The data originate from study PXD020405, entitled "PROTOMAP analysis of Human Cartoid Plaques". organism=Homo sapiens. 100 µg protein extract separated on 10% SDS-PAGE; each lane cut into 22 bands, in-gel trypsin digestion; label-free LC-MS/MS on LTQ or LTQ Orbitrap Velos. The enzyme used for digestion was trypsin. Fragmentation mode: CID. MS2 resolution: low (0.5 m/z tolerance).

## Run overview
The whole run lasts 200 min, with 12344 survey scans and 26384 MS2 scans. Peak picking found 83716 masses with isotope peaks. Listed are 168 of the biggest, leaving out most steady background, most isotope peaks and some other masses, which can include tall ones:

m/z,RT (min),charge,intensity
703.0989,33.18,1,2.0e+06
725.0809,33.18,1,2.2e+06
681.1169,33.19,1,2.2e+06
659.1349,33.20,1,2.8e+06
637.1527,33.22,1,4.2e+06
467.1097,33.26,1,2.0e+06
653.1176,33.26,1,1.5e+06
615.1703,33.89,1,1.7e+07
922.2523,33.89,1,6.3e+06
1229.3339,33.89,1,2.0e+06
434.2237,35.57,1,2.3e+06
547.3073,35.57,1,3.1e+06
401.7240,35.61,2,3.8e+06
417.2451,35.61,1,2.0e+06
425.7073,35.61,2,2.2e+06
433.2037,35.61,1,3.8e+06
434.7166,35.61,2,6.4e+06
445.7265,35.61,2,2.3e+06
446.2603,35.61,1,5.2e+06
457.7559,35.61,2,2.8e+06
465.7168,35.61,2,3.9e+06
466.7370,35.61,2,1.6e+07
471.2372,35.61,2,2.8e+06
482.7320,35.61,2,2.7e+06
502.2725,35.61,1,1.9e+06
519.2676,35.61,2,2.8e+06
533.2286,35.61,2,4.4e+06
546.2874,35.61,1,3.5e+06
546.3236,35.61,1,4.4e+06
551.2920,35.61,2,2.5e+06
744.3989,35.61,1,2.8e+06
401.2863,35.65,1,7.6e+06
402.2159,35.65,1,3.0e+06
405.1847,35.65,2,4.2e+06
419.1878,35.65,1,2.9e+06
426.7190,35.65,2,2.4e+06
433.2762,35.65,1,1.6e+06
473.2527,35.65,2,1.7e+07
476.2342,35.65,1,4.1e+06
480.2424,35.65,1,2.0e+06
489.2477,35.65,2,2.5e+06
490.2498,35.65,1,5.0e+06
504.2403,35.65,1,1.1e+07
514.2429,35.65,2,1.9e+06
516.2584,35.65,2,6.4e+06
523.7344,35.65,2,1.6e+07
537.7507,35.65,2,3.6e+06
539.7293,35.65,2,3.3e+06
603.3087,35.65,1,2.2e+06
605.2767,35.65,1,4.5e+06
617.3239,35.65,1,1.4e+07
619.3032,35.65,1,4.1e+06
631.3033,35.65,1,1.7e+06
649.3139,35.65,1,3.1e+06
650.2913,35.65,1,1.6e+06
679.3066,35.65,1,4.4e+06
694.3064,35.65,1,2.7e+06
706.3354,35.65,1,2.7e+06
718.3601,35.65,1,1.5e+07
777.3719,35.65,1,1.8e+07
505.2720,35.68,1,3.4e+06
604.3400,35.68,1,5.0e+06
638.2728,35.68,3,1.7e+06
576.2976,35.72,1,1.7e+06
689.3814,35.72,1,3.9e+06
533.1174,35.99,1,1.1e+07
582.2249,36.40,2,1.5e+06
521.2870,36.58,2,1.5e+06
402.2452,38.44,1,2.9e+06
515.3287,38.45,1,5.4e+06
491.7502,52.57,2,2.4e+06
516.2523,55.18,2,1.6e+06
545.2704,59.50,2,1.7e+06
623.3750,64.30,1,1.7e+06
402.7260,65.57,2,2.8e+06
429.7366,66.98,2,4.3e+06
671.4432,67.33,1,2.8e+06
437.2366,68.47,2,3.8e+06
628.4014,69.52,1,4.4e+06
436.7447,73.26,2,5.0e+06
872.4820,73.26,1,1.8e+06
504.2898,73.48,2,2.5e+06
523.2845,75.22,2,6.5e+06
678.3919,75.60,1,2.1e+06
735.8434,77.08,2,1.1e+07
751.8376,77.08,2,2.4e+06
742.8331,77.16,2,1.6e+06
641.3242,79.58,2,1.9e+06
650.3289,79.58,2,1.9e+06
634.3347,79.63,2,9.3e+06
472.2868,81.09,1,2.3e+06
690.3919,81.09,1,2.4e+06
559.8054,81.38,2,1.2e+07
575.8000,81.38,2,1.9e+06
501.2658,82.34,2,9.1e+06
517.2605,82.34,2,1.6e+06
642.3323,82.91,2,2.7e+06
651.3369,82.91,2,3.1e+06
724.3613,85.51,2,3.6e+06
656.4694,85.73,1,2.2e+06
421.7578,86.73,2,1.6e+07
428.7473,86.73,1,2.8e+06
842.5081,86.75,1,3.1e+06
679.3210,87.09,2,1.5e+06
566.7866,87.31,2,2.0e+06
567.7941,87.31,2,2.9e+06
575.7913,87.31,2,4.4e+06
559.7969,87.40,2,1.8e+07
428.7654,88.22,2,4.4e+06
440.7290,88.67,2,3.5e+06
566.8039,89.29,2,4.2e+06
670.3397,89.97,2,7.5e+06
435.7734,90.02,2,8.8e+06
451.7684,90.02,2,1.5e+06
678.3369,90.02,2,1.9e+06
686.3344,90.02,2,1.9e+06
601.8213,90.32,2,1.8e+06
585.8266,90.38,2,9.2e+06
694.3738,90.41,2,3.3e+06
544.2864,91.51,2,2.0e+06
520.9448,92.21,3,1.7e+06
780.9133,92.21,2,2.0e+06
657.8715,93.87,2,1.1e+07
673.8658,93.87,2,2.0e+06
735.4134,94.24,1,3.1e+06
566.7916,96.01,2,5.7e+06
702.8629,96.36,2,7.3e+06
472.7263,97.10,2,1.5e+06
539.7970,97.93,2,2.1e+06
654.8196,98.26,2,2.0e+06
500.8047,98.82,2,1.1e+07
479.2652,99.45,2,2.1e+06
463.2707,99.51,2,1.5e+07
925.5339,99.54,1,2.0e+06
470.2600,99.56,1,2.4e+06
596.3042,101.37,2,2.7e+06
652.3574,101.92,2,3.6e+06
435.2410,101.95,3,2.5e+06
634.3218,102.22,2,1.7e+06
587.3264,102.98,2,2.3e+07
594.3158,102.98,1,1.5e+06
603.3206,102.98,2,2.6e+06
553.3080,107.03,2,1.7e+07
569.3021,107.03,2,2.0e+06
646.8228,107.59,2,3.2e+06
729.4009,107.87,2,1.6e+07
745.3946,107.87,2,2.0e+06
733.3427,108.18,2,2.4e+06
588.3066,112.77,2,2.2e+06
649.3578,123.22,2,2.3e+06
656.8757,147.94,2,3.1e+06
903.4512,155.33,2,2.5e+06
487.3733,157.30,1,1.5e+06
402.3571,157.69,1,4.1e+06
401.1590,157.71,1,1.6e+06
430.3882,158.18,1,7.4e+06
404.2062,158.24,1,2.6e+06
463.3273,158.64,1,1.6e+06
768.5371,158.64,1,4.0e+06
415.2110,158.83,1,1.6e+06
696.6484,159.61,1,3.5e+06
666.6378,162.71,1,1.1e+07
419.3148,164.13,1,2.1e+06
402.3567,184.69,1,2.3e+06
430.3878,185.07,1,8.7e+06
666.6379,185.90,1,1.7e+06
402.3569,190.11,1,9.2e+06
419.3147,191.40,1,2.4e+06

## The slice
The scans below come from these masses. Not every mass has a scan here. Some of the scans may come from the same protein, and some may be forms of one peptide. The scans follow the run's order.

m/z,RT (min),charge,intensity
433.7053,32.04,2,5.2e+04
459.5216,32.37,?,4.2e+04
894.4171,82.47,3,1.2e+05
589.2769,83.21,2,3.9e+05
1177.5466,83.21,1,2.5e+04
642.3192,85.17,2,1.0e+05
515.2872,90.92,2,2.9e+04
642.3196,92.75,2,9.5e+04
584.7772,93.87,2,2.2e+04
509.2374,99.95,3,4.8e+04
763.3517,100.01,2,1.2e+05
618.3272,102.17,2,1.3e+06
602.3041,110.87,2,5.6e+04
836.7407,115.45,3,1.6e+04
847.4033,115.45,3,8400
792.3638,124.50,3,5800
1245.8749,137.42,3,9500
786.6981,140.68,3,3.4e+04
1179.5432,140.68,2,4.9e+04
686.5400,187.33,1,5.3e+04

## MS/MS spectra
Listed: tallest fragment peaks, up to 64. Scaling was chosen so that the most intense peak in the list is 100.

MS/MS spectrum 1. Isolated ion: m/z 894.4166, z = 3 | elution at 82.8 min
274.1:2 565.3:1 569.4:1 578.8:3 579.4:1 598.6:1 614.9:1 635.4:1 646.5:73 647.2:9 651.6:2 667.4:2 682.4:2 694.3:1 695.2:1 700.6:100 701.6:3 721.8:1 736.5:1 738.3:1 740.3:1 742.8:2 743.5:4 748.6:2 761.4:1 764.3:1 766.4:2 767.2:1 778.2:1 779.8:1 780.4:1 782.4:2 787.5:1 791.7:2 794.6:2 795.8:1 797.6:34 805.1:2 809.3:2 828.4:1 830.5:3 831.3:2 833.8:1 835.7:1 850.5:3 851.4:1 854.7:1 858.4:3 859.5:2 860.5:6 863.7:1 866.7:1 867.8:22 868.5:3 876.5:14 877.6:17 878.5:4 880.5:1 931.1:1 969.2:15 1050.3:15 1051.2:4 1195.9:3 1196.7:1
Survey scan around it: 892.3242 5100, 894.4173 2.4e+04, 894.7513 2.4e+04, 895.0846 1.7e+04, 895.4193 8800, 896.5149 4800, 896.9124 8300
Best candidate: unknown

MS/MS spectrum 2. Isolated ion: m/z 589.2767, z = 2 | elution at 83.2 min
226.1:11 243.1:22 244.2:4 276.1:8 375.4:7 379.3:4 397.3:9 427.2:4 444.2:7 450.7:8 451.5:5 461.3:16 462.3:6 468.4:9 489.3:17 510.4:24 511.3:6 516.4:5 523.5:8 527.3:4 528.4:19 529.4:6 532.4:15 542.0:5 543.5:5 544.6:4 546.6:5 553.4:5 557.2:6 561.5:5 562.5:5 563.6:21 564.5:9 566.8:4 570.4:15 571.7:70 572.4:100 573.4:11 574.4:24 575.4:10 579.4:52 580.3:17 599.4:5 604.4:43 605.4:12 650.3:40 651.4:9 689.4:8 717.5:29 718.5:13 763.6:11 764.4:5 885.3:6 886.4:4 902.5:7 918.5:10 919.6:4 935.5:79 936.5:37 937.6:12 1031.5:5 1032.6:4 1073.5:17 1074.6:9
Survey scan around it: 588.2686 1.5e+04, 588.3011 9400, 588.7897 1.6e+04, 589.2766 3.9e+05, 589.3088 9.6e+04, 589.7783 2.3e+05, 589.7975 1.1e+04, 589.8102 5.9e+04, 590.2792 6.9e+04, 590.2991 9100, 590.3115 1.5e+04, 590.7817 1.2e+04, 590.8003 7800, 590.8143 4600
Best candidate: NQW(diox)IDNVEK, very likely, 90%
Source protein: Vinculin (VCL, P18206)
Assigned peaks: 276.1 is y2, 375.4 is y3, 489.3 is y4, 604.4 is y5, 717.5 is y6, 935.5 is y7, 468.4 is y7++, 532.4 is y8++, 243.1 is b2, 461.3 is b3, 574.4 is b4, 689.4 is b5, 902.5 is b7, 1031.5 is b8, 918.5 is y7-NH3, 226.1 is b2-NH3, 444.2 is b3-NH3, 462.3 is b3 13C, 575.4 is b4 13C, 605.4 is y5 13C, 718.5 is y6 13C, 919.6 is y7-NH3 13C, 936.5 is y7 13C, 1032.6 is b8 13C

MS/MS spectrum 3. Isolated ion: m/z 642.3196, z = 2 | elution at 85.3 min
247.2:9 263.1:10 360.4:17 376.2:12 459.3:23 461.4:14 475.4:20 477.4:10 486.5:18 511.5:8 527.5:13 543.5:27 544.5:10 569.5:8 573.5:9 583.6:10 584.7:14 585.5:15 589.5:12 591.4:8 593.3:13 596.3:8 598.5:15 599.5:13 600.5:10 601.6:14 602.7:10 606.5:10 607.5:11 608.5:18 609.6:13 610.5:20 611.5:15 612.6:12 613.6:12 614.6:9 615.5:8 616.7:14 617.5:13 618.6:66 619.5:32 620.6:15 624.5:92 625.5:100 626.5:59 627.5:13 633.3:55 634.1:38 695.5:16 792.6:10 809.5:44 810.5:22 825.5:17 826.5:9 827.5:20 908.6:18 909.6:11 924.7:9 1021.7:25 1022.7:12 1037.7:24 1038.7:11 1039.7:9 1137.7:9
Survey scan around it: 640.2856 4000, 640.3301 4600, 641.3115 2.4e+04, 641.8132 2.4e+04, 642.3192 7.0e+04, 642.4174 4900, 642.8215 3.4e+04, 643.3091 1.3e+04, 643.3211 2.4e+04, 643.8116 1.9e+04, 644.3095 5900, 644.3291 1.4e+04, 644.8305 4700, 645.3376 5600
Best candidate: VM(diox)LVNSM(ox)NTVK, very likely, 90%
Source protein: Vinculin (VCL, P18206)
Assigned peaks: 461.4 is y4, 608.5 is y5, 695.5 is y6, 809.5 is y7, 908.6 is y8, 1021.7 is y9, 511.5 is y9++, 263.1 is b2, 376.2 is b3, 475.4 is b4, 589.5 is b5, 1137.7 is b10, 569.5 is b10++, 591.4 is y5-NH3, 633.3 is parent-H2O++, 810.5 is y7 13C, 909.6 is y8 13C, 1022.7 is y9 13C

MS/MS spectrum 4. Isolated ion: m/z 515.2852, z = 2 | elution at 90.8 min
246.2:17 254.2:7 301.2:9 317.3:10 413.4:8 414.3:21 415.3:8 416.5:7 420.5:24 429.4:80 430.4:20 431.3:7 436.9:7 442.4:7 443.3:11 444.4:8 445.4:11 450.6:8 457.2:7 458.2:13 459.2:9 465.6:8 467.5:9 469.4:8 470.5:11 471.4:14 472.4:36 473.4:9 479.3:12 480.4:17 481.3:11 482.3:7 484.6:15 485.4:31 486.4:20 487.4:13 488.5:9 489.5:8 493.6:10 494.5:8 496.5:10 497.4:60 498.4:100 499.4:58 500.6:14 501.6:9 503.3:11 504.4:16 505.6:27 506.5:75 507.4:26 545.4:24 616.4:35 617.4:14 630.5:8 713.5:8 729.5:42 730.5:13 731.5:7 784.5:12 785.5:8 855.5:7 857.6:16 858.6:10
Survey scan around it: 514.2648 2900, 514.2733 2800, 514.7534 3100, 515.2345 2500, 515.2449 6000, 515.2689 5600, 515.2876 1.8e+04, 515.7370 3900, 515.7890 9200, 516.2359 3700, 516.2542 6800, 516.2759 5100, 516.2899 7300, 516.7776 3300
Best candidate: TAQLADLAAR, near certain, 99%
Source protein: Vinculin (VCL, P18206)
Assigned peaks: 246.2 is y2, 317.3 is y3, 430.4 is y4, 545.4 is y5, 616.4 is y6, 729.5 is y7, 857.6 is y8, 429.4 is y8++, 301.2 is b3, 414.3 is b4, 485.4 is b5, 713.5 is b7, 784.5 is b8, 855.5 is b9, 506.5 is parent-H2O++, 415.3 is b4 13C, 431.3 is y4 13C, 617.4 is y6 13C, 730.5 is y7 13C, 785.5 is b8 13C, 858.6 is y8 13C

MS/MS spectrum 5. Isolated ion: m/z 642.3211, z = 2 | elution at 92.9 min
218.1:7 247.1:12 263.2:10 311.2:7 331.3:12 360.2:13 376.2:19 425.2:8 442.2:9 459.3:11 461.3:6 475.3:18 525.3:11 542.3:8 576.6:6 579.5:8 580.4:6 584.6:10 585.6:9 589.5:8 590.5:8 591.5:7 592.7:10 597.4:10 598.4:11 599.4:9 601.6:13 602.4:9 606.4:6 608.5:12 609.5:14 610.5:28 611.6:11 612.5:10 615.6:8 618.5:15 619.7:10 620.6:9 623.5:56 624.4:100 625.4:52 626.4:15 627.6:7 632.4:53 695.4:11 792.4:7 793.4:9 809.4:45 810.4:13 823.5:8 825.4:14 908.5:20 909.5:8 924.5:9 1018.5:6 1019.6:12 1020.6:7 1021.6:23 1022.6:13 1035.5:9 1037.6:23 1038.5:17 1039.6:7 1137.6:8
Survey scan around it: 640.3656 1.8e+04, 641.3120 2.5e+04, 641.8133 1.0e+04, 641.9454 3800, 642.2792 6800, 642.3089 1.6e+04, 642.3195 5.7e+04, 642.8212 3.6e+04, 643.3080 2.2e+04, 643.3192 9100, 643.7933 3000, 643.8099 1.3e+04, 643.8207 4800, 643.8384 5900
Best candidate: VM(ox)LVNSM(diox)NTVK, very likely, 90%
Source protein: Vinculin (VCL, P18206)
Assigned peaks: 461.3 is y4, 624.4 is y5, 825.4 is y7, 924.5 is y8, 1037.6 is y9, 247.1 is b2, 360.2 is b3, 459.3 is b4, 823.5 is b7, 1137.6 is b10, 606.4 is y5-H2O, 632.4 is a6, 625.4 is y5 13C

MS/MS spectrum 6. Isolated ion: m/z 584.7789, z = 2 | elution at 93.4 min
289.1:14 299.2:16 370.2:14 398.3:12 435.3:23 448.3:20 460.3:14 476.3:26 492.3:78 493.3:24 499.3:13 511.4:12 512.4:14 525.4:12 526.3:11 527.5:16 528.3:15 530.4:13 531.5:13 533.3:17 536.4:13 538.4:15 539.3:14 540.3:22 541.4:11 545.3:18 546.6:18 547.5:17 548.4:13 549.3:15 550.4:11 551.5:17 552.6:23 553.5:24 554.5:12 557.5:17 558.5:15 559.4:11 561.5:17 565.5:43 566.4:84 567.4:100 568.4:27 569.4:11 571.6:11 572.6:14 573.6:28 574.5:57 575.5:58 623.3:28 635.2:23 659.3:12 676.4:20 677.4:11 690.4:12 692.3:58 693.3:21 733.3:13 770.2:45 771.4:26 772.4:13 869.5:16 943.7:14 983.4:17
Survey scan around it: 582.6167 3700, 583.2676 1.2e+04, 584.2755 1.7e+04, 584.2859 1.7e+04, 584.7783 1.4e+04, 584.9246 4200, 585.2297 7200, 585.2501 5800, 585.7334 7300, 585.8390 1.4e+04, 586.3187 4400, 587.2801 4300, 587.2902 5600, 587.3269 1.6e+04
Best candidate: LANVM(ox)MGPYR isolated at M+1, very likely, 90%
Source protein: Vinculin (VCL, P18206)
Assigned peaks: 435.3 is y3, 492.3 is y4, 623.3 is y5, 770.2 is y6, 869.5 is y7, 983.4 is y8, 299.2 is b3, 398.3 is b4, 545.3 is b5, 676.4 is b6, 733.3 is b7, 659.3 is b6-NH3, 370.2 is a4, 575.5 is parent-H2O++, 493.3 is y4 13C, 677.4 is b6 13C, 771.4 is y6 13C

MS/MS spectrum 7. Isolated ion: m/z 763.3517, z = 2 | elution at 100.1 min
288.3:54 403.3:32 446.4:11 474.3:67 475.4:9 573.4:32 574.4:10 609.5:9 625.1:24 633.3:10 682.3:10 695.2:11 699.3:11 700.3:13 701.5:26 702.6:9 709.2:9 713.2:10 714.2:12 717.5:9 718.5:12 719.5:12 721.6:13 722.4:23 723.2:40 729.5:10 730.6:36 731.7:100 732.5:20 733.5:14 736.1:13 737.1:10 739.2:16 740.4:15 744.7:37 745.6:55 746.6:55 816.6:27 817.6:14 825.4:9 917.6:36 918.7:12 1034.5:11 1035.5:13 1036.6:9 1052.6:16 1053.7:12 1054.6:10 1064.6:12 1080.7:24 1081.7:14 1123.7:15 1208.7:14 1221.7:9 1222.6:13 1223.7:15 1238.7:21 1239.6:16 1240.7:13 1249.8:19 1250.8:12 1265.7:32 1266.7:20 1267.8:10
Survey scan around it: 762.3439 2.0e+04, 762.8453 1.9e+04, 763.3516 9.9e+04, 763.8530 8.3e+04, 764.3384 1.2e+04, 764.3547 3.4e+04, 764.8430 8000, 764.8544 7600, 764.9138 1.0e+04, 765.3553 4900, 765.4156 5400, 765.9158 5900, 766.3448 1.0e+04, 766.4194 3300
Best candidate: M(ox)LGQM(diox)TDQVADLR, very likely, 90%
Source protein: Vinculin (VCL, P18206)
Assigned peaks: 288.3 is y2, 403.3 is y3, 474.3 is y4, 573.4 is y5, 701.5 is y6, 816.6 is y7, 917.6 is y8, 1080.7 is y9, 1208.7 is y10, 1265.7 is y11, 446.4 is b4, 609.5 is b5, 825.4 is b7, 1052.6 is b9, 1123.7 is b10, 1238.7 is b11, 1034.5 is b9-H2O, 1035.5 is b9-NH3, 475.4 is y4 13C, 574.4 is y5 13C, 702.6 is y6 13C, 817.6 is y7 13C, 918.7 is y8 13C, 1036.6 is b9-NH3 13C, 1053.7 is b9 13C, 1081.7 is y9 13C, 1239.6 is b11 13C, 1266.7 is y11 13C

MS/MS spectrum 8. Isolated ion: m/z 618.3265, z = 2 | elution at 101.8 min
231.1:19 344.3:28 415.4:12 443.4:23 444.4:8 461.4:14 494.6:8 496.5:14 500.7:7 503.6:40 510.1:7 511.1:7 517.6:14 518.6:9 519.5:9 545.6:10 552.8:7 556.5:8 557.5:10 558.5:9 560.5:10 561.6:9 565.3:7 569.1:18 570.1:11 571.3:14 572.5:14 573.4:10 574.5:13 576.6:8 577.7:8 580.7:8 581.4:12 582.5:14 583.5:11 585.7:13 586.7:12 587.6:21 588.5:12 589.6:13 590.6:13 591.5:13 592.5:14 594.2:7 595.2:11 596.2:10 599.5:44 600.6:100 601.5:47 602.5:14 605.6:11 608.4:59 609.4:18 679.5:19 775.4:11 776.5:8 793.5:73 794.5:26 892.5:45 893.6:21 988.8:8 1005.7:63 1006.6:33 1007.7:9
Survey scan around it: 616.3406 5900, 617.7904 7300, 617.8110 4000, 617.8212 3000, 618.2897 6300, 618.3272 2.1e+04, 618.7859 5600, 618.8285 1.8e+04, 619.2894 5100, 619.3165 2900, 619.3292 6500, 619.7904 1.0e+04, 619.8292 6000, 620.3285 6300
Best candidate: VMLVNSMNTVK, near certain, 99%
Source protein: Vinculin (VCL, P18206)
Assigned peaks: 461.4 is y4, 592.5 is y5, 679.5 is y6, 793.5 is y7, 892.5 is y8, 1005.7 is y9, 503.6 is y9++, 569.1 is y10++, 231.1 is b2, 344.3 is b3, 443.4 is b4, 557.5 is b5, 415.4 is a4, 775.4 is b7 or y7-H2O, 794.5 is y7 13C, 893.6 is y8 13C, 1006.6 is y9 13C

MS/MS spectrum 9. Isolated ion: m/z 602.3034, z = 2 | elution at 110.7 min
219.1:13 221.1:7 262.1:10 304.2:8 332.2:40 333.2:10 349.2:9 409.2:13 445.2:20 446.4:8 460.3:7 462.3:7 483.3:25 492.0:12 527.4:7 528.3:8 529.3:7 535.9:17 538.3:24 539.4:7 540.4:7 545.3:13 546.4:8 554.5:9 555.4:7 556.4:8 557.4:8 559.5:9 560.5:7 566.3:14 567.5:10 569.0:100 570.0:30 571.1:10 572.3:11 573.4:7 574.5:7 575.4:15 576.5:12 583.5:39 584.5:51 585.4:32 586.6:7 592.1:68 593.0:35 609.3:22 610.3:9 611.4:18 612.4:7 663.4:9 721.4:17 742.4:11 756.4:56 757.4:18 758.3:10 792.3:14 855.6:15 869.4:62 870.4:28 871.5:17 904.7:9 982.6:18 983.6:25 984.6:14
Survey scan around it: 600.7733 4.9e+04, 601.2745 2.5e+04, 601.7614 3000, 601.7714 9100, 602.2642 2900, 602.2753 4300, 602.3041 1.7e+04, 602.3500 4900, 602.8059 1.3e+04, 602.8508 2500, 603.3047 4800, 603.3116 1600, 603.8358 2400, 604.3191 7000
Best candidate: LVQAAQMLQSD, near certain, 99%
Source protein: Vinculin (VCL, P18206)
Assigned peaks: 221.1 is y2, 349.2 is y3, 462.3 is y4, 721.4 is y6, 792.3 is y7, 483.3 is b5, 611.4 is b6, 742.4 is b7, 855.6 is b8, 983.6 is b9, 445.2 is y4-NH3, 446.4 is y4-NH3 13C, 612.4 is b6 13C, 984.6 is b9 13C

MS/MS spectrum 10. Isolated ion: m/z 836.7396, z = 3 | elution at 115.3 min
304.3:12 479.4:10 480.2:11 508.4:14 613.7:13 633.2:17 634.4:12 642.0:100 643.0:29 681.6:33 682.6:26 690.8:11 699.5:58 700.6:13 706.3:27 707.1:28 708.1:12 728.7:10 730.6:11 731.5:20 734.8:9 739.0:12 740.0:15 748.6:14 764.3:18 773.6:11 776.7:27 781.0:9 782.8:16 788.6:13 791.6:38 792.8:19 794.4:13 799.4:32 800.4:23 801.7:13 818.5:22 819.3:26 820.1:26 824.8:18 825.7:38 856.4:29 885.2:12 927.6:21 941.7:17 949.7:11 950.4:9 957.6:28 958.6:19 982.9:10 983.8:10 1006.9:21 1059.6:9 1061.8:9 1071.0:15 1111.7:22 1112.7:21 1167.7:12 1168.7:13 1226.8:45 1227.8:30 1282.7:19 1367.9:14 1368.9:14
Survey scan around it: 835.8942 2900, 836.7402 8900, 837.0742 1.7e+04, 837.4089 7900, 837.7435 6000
Best candidate: KIDAAQNWLADPNGGPEGEEQIR, near certain, 99%
Source protein: Vinculin (VCL, P18206)
Assigned peaks: 731.5 is y6, 957.6 is y8, 479.4 is y8++, 1282.7 is y12, 642.0 is y12++, 699.5 is y13++, 791.6 is y15++, 941.7 is y17++, 927.6 is b8, 1111.7 is b10, 1226.8 is b11, 776.7 is b15++, 1167.7 is b22++, 739.0 is b14-H2O++, 958.6 is y8 13C, 1227.8 is b11 13C

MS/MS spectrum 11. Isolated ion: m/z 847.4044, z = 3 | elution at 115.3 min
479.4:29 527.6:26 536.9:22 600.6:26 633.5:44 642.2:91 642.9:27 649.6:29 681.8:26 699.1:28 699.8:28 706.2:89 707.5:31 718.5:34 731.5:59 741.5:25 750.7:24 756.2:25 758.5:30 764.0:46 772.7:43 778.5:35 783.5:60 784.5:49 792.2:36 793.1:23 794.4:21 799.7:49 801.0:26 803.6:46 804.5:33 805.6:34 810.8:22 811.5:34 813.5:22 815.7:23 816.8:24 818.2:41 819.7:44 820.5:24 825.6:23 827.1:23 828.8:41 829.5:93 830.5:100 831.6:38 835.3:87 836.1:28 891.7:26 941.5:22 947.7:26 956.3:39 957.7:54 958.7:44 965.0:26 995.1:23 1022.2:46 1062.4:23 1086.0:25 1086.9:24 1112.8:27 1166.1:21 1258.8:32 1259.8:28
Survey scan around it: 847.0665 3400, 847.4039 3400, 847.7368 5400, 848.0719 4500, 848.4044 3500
Best candidate: KIDAAQNW(diox)LADPNGGPEGEEQIR, long shot, 30%
Source protein: Vinculin (VCL, P18206), if the peptide is right
Assigned peaks: 731.5 is y6, 479.4 is y8++, 642.2 is y12++, 741.5 is b7, 1258.8 is b11, 764.0 is b14++, 941.5 is b8-H2O, 957.7 is y17++ or y8, 1259.8 is b11 13C

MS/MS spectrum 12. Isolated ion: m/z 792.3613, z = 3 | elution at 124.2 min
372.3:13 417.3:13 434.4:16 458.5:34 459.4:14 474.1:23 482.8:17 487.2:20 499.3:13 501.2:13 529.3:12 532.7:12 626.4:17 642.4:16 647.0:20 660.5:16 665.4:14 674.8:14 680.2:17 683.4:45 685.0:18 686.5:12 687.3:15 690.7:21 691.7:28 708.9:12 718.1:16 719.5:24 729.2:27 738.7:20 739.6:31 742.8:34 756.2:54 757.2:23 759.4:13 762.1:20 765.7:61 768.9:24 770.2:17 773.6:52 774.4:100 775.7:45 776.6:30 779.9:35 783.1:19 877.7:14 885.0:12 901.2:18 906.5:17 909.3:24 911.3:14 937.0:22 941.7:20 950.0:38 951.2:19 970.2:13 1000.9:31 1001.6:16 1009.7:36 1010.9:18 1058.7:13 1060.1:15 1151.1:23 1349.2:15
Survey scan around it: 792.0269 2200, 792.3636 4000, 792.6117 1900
Best candidate: M(ox)QEAMTQEVSDVFSDTTTPIK isolated at M+1, toss-up, 50%
Source protein: Vinculin (VCL, P18206), if the peptide is right
Assigned peaks: 458.5 is y4, 660.5 is y6, 1009.7 is y9, 770.2 is y14++, 683.4 is b12++, 950.0 is y17++ or b17-H2O++, 459.4 is y4 13C

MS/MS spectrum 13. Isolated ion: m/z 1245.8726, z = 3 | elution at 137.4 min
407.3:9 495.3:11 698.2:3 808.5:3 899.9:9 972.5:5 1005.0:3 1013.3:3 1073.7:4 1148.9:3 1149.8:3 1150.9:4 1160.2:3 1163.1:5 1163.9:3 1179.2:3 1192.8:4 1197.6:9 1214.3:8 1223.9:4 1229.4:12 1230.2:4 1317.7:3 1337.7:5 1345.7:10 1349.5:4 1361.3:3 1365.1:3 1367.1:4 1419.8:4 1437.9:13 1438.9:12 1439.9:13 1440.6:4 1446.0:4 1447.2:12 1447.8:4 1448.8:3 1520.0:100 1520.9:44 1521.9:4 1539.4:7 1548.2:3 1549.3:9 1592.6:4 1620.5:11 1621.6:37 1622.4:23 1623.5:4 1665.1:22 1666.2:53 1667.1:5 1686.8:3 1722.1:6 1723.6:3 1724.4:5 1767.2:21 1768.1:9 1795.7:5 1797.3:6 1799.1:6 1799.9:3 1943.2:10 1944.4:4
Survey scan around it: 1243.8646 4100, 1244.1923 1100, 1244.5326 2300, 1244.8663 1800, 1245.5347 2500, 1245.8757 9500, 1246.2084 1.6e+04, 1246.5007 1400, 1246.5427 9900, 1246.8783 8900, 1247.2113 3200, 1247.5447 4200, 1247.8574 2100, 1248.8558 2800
Best candidate: none found

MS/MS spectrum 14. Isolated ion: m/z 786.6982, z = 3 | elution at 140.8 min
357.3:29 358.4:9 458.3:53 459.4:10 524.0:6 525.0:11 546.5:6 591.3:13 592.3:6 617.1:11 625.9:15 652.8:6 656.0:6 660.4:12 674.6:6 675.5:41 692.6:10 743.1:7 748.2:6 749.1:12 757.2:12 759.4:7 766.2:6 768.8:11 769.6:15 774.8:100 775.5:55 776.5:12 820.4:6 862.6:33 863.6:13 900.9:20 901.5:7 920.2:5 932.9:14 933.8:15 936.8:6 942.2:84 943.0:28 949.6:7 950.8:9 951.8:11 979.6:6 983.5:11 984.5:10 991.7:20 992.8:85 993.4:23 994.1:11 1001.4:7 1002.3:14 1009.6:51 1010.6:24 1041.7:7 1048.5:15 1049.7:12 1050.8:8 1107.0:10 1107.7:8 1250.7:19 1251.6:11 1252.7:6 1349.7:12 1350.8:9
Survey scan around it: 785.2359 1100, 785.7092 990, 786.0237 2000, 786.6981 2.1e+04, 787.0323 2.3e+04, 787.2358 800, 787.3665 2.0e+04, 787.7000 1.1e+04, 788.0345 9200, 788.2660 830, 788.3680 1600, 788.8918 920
Best candidate: MQEAMTQEVSDVFSDTTTPIK, near certain, 99%
Source protein: Vinculin (VCL, P18206)
Assigned peaks: 357.3 is y3, 458.3 is y4, 660.4 is y6, 775.5 is y7, 862.6 is y8, 1009.6 is y9, 656.0 is y12++, 591.3 is b5, 820.4 is b7, 1048.5 is b9, 1250.7 is b11, 625.9 is b11++, 1349.7 is b12, 675.5 is b12++, 749.1 is b13++, 900.9 is b16++, 1001.4 is b18++, 1107.0 is b20++, 942.2 is b17-H2O++, 992.8 is b18-H2O++, 358.4 is y3 13C, 459.4 is y4 13C, 592.3 is b5 13C, 776.5 is y7 13C, 863.6 is y8 13C, 1010.6 is y9 13C, 1049.7 is b9 13C, 1251.6 is b11 13C, 1350.8 is b12 13C

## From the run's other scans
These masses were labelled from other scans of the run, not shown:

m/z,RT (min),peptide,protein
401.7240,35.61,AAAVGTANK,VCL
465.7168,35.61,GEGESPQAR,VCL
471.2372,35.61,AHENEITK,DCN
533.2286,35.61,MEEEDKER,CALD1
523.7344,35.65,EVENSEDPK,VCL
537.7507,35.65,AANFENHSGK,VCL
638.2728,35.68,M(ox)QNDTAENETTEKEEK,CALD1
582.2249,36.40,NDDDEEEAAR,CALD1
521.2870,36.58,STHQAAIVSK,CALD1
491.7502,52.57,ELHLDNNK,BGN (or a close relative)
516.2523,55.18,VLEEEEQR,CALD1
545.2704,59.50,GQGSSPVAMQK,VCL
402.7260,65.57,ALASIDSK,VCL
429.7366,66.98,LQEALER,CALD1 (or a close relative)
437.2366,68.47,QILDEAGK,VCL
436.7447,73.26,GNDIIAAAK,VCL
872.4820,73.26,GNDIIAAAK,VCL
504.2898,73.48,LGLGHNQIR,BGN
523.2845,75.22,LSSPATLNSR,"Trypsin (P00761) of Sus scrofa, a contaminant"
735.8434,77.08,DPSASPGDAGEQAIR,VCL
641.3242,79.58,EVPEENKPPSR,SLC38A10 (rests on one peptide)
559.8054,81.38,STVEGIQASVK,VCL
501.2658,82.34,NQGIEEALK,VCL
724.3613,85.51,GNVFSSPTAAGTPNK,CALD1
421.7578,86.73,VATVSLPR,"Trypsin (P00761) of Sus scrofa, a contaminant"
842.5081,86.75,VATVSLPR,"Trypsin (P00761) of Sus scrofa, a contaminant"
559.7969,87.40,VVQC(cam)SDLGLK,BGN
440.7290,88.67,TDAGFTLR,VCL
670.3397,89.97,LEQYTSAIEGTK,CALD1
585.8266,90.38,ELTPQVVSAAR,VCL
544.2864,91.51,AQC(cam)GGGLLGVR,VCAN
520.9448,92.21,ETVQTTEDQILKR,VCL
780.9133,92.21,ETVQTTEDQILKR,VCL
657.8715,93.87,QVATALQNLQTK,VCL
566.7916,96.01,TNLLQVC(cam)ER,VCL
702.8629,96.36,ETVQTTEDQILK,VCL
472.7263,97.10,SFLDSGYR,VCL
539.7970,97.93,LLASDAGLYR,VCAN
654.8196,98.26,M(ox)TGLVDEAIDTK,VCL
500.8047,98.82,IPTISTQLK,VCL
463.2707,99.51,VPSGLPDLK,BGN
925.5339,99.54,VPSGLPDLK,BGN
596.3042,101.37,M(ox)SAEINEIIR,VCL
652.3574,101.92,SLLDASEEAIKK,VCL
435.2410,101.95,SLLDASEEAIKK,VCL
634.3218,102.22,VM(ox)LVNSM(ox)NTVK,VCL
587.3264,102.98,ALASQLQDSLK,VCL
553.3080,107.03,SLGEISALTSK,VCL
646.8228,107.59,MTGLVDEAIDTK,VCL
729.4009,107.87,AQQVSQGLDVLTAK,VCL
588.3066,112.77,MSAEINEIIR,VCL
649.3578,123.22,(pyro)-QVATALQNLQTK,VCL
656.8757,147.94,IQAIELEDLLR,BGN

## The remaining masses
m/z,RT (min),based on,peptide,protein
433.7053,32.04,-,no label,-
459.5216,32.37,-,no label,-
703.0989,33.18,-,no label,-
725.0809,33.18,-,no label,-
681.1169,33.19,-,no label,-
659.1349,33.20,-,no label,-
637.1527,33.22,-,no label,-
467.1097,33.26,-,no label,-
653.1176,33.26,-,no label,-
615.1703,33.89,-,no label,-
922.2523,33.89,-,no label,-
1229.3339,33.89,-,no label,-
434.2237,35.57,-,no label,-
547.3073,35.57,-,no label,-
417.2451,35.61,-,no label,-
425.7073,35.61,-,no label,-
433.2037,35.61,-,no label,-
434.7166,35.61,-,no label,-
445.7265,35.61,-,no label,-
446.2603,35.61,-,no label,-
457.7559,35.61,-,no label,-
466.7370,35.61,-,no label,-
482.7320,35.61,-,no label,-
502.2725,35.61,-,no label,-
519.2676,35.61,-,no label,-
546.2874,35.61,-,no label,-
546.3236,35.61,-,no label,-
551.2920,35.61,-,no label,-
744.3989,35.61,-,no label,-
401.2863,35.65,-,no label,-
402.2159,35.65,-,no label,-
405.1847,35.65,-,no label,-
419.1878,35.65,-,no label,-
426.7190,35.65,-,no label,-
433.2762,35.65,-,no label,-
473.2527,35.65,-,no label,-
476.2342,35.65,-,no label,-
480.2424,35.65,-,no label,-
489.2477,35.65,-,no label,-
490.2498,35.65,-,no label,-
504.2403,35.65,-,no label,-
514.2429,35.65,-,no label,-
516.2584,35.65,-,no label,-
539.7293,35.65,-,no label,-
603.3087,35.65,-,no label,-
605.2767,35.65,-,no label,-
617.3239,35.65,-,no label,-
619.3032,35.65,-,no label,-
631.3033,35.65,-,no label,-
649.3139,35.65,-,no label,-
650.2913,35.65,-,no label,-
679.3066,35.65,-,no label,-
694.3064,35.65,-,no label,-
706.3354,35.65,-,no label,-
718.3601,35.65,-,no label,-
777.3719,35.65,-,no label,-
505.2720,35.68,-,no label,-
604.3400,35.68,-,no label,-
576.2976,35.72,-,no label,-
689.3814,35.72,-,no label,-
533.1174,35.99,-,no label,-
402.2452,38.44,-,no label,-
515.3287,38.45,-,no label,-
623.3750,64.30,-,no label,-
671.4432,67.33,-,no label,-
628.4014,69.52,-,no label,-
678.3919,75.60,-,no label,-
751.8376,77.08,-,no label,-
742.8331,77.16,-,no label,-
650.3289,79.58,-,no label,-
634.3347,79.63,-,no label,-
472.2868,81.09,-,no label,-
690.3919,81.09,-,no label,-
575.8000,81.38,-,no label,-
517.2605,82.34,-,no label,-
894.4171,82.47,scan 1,no label,-
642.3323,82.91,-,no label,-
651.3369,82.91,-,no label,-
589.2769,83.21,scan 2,NQW(diox)IDNVEK,VCL
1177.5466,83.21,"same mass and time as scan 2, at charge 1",NQW(diox)IDNVEK,VCL
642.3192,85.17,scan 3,VM(diox)LVNSM(ox)NTVK,VCL
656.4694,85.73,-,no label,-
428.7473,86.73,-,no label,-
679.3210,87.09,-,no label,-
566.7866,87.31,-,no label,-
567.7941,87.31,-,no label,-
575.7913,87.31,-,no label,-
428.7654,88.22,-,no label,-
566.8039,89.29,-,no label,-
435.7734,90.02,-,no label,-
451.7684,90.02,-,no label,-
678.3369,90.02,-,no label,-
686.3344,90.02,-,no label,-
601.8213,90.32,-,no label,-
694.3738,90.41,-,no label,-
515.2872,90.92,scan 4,TAQLADLAAR,VCL
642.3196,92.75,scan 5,VM(ox)LVNSM(diox)NTVK,VCL
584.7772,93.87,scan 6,LANVM(ox)MGPYR isolated at M+1,VCL
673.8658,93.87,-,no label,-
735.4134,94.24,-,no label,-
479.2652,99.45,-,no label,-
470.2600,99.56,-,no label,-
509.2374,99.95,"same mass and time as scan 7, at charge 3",M(ox)LGQM(diox)TDQVADLR,VCL
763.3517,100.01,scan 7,M(ox)LGQM(diox)TDQVADLR,VCL
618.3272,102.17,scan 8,VMLVNSMNTVK,VCL
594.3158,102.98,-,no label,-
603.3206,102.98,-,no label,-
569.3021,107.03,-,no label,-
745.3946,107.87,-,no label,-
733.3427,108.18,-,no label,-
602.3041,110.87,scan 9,LVQAAQMLQSD,VCL
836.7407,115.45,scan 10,KIDAAQNWLADPNGGPEGEEQIR,VCL
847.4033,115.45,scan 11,KIDAAQNW(diox)LADPNGGPEGEEQIR (only a guess),"VCL, if the peptide is right"
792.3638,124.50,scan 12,M(ox)QEAMTQEVSDVFSDTTTPIK isolated at M+1 (only a guess),"VCL, if the peptide is right"
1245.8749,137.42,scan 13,no label,-
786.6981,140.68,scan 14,MQEAMTQEVSDVFSDTTTPIK,VCL
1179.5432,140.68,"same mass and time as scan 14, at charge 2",MQEAMTQEVSDVFSDTTTPIK,VCL
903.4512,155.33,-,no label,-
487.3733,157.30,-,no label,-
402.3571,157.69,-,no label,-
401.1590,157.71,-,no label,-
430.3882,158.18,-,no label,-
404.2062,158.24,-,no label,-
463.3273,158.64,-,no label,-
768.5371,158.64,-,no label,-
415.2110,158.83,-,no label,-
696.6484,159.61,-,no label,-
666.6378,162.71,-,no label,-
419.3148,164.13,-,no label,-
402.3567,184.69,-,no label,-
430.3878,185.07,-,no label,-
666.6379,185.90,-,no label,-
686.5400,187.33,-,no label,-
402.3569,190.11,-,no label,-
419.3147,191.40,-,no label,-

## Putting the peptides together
- Scans 2, 3, 4, 5, 6, 7, 8, 9, 10 and 14: 8 peptides of Vinculin (VCL, P18206). These scans cover residues 88-98, 189-199, 327-339, 387-409, 529-538, 552-561, 587-607 and 700-708 of its 1134 residues. Scans 11 and 12 may belong here too.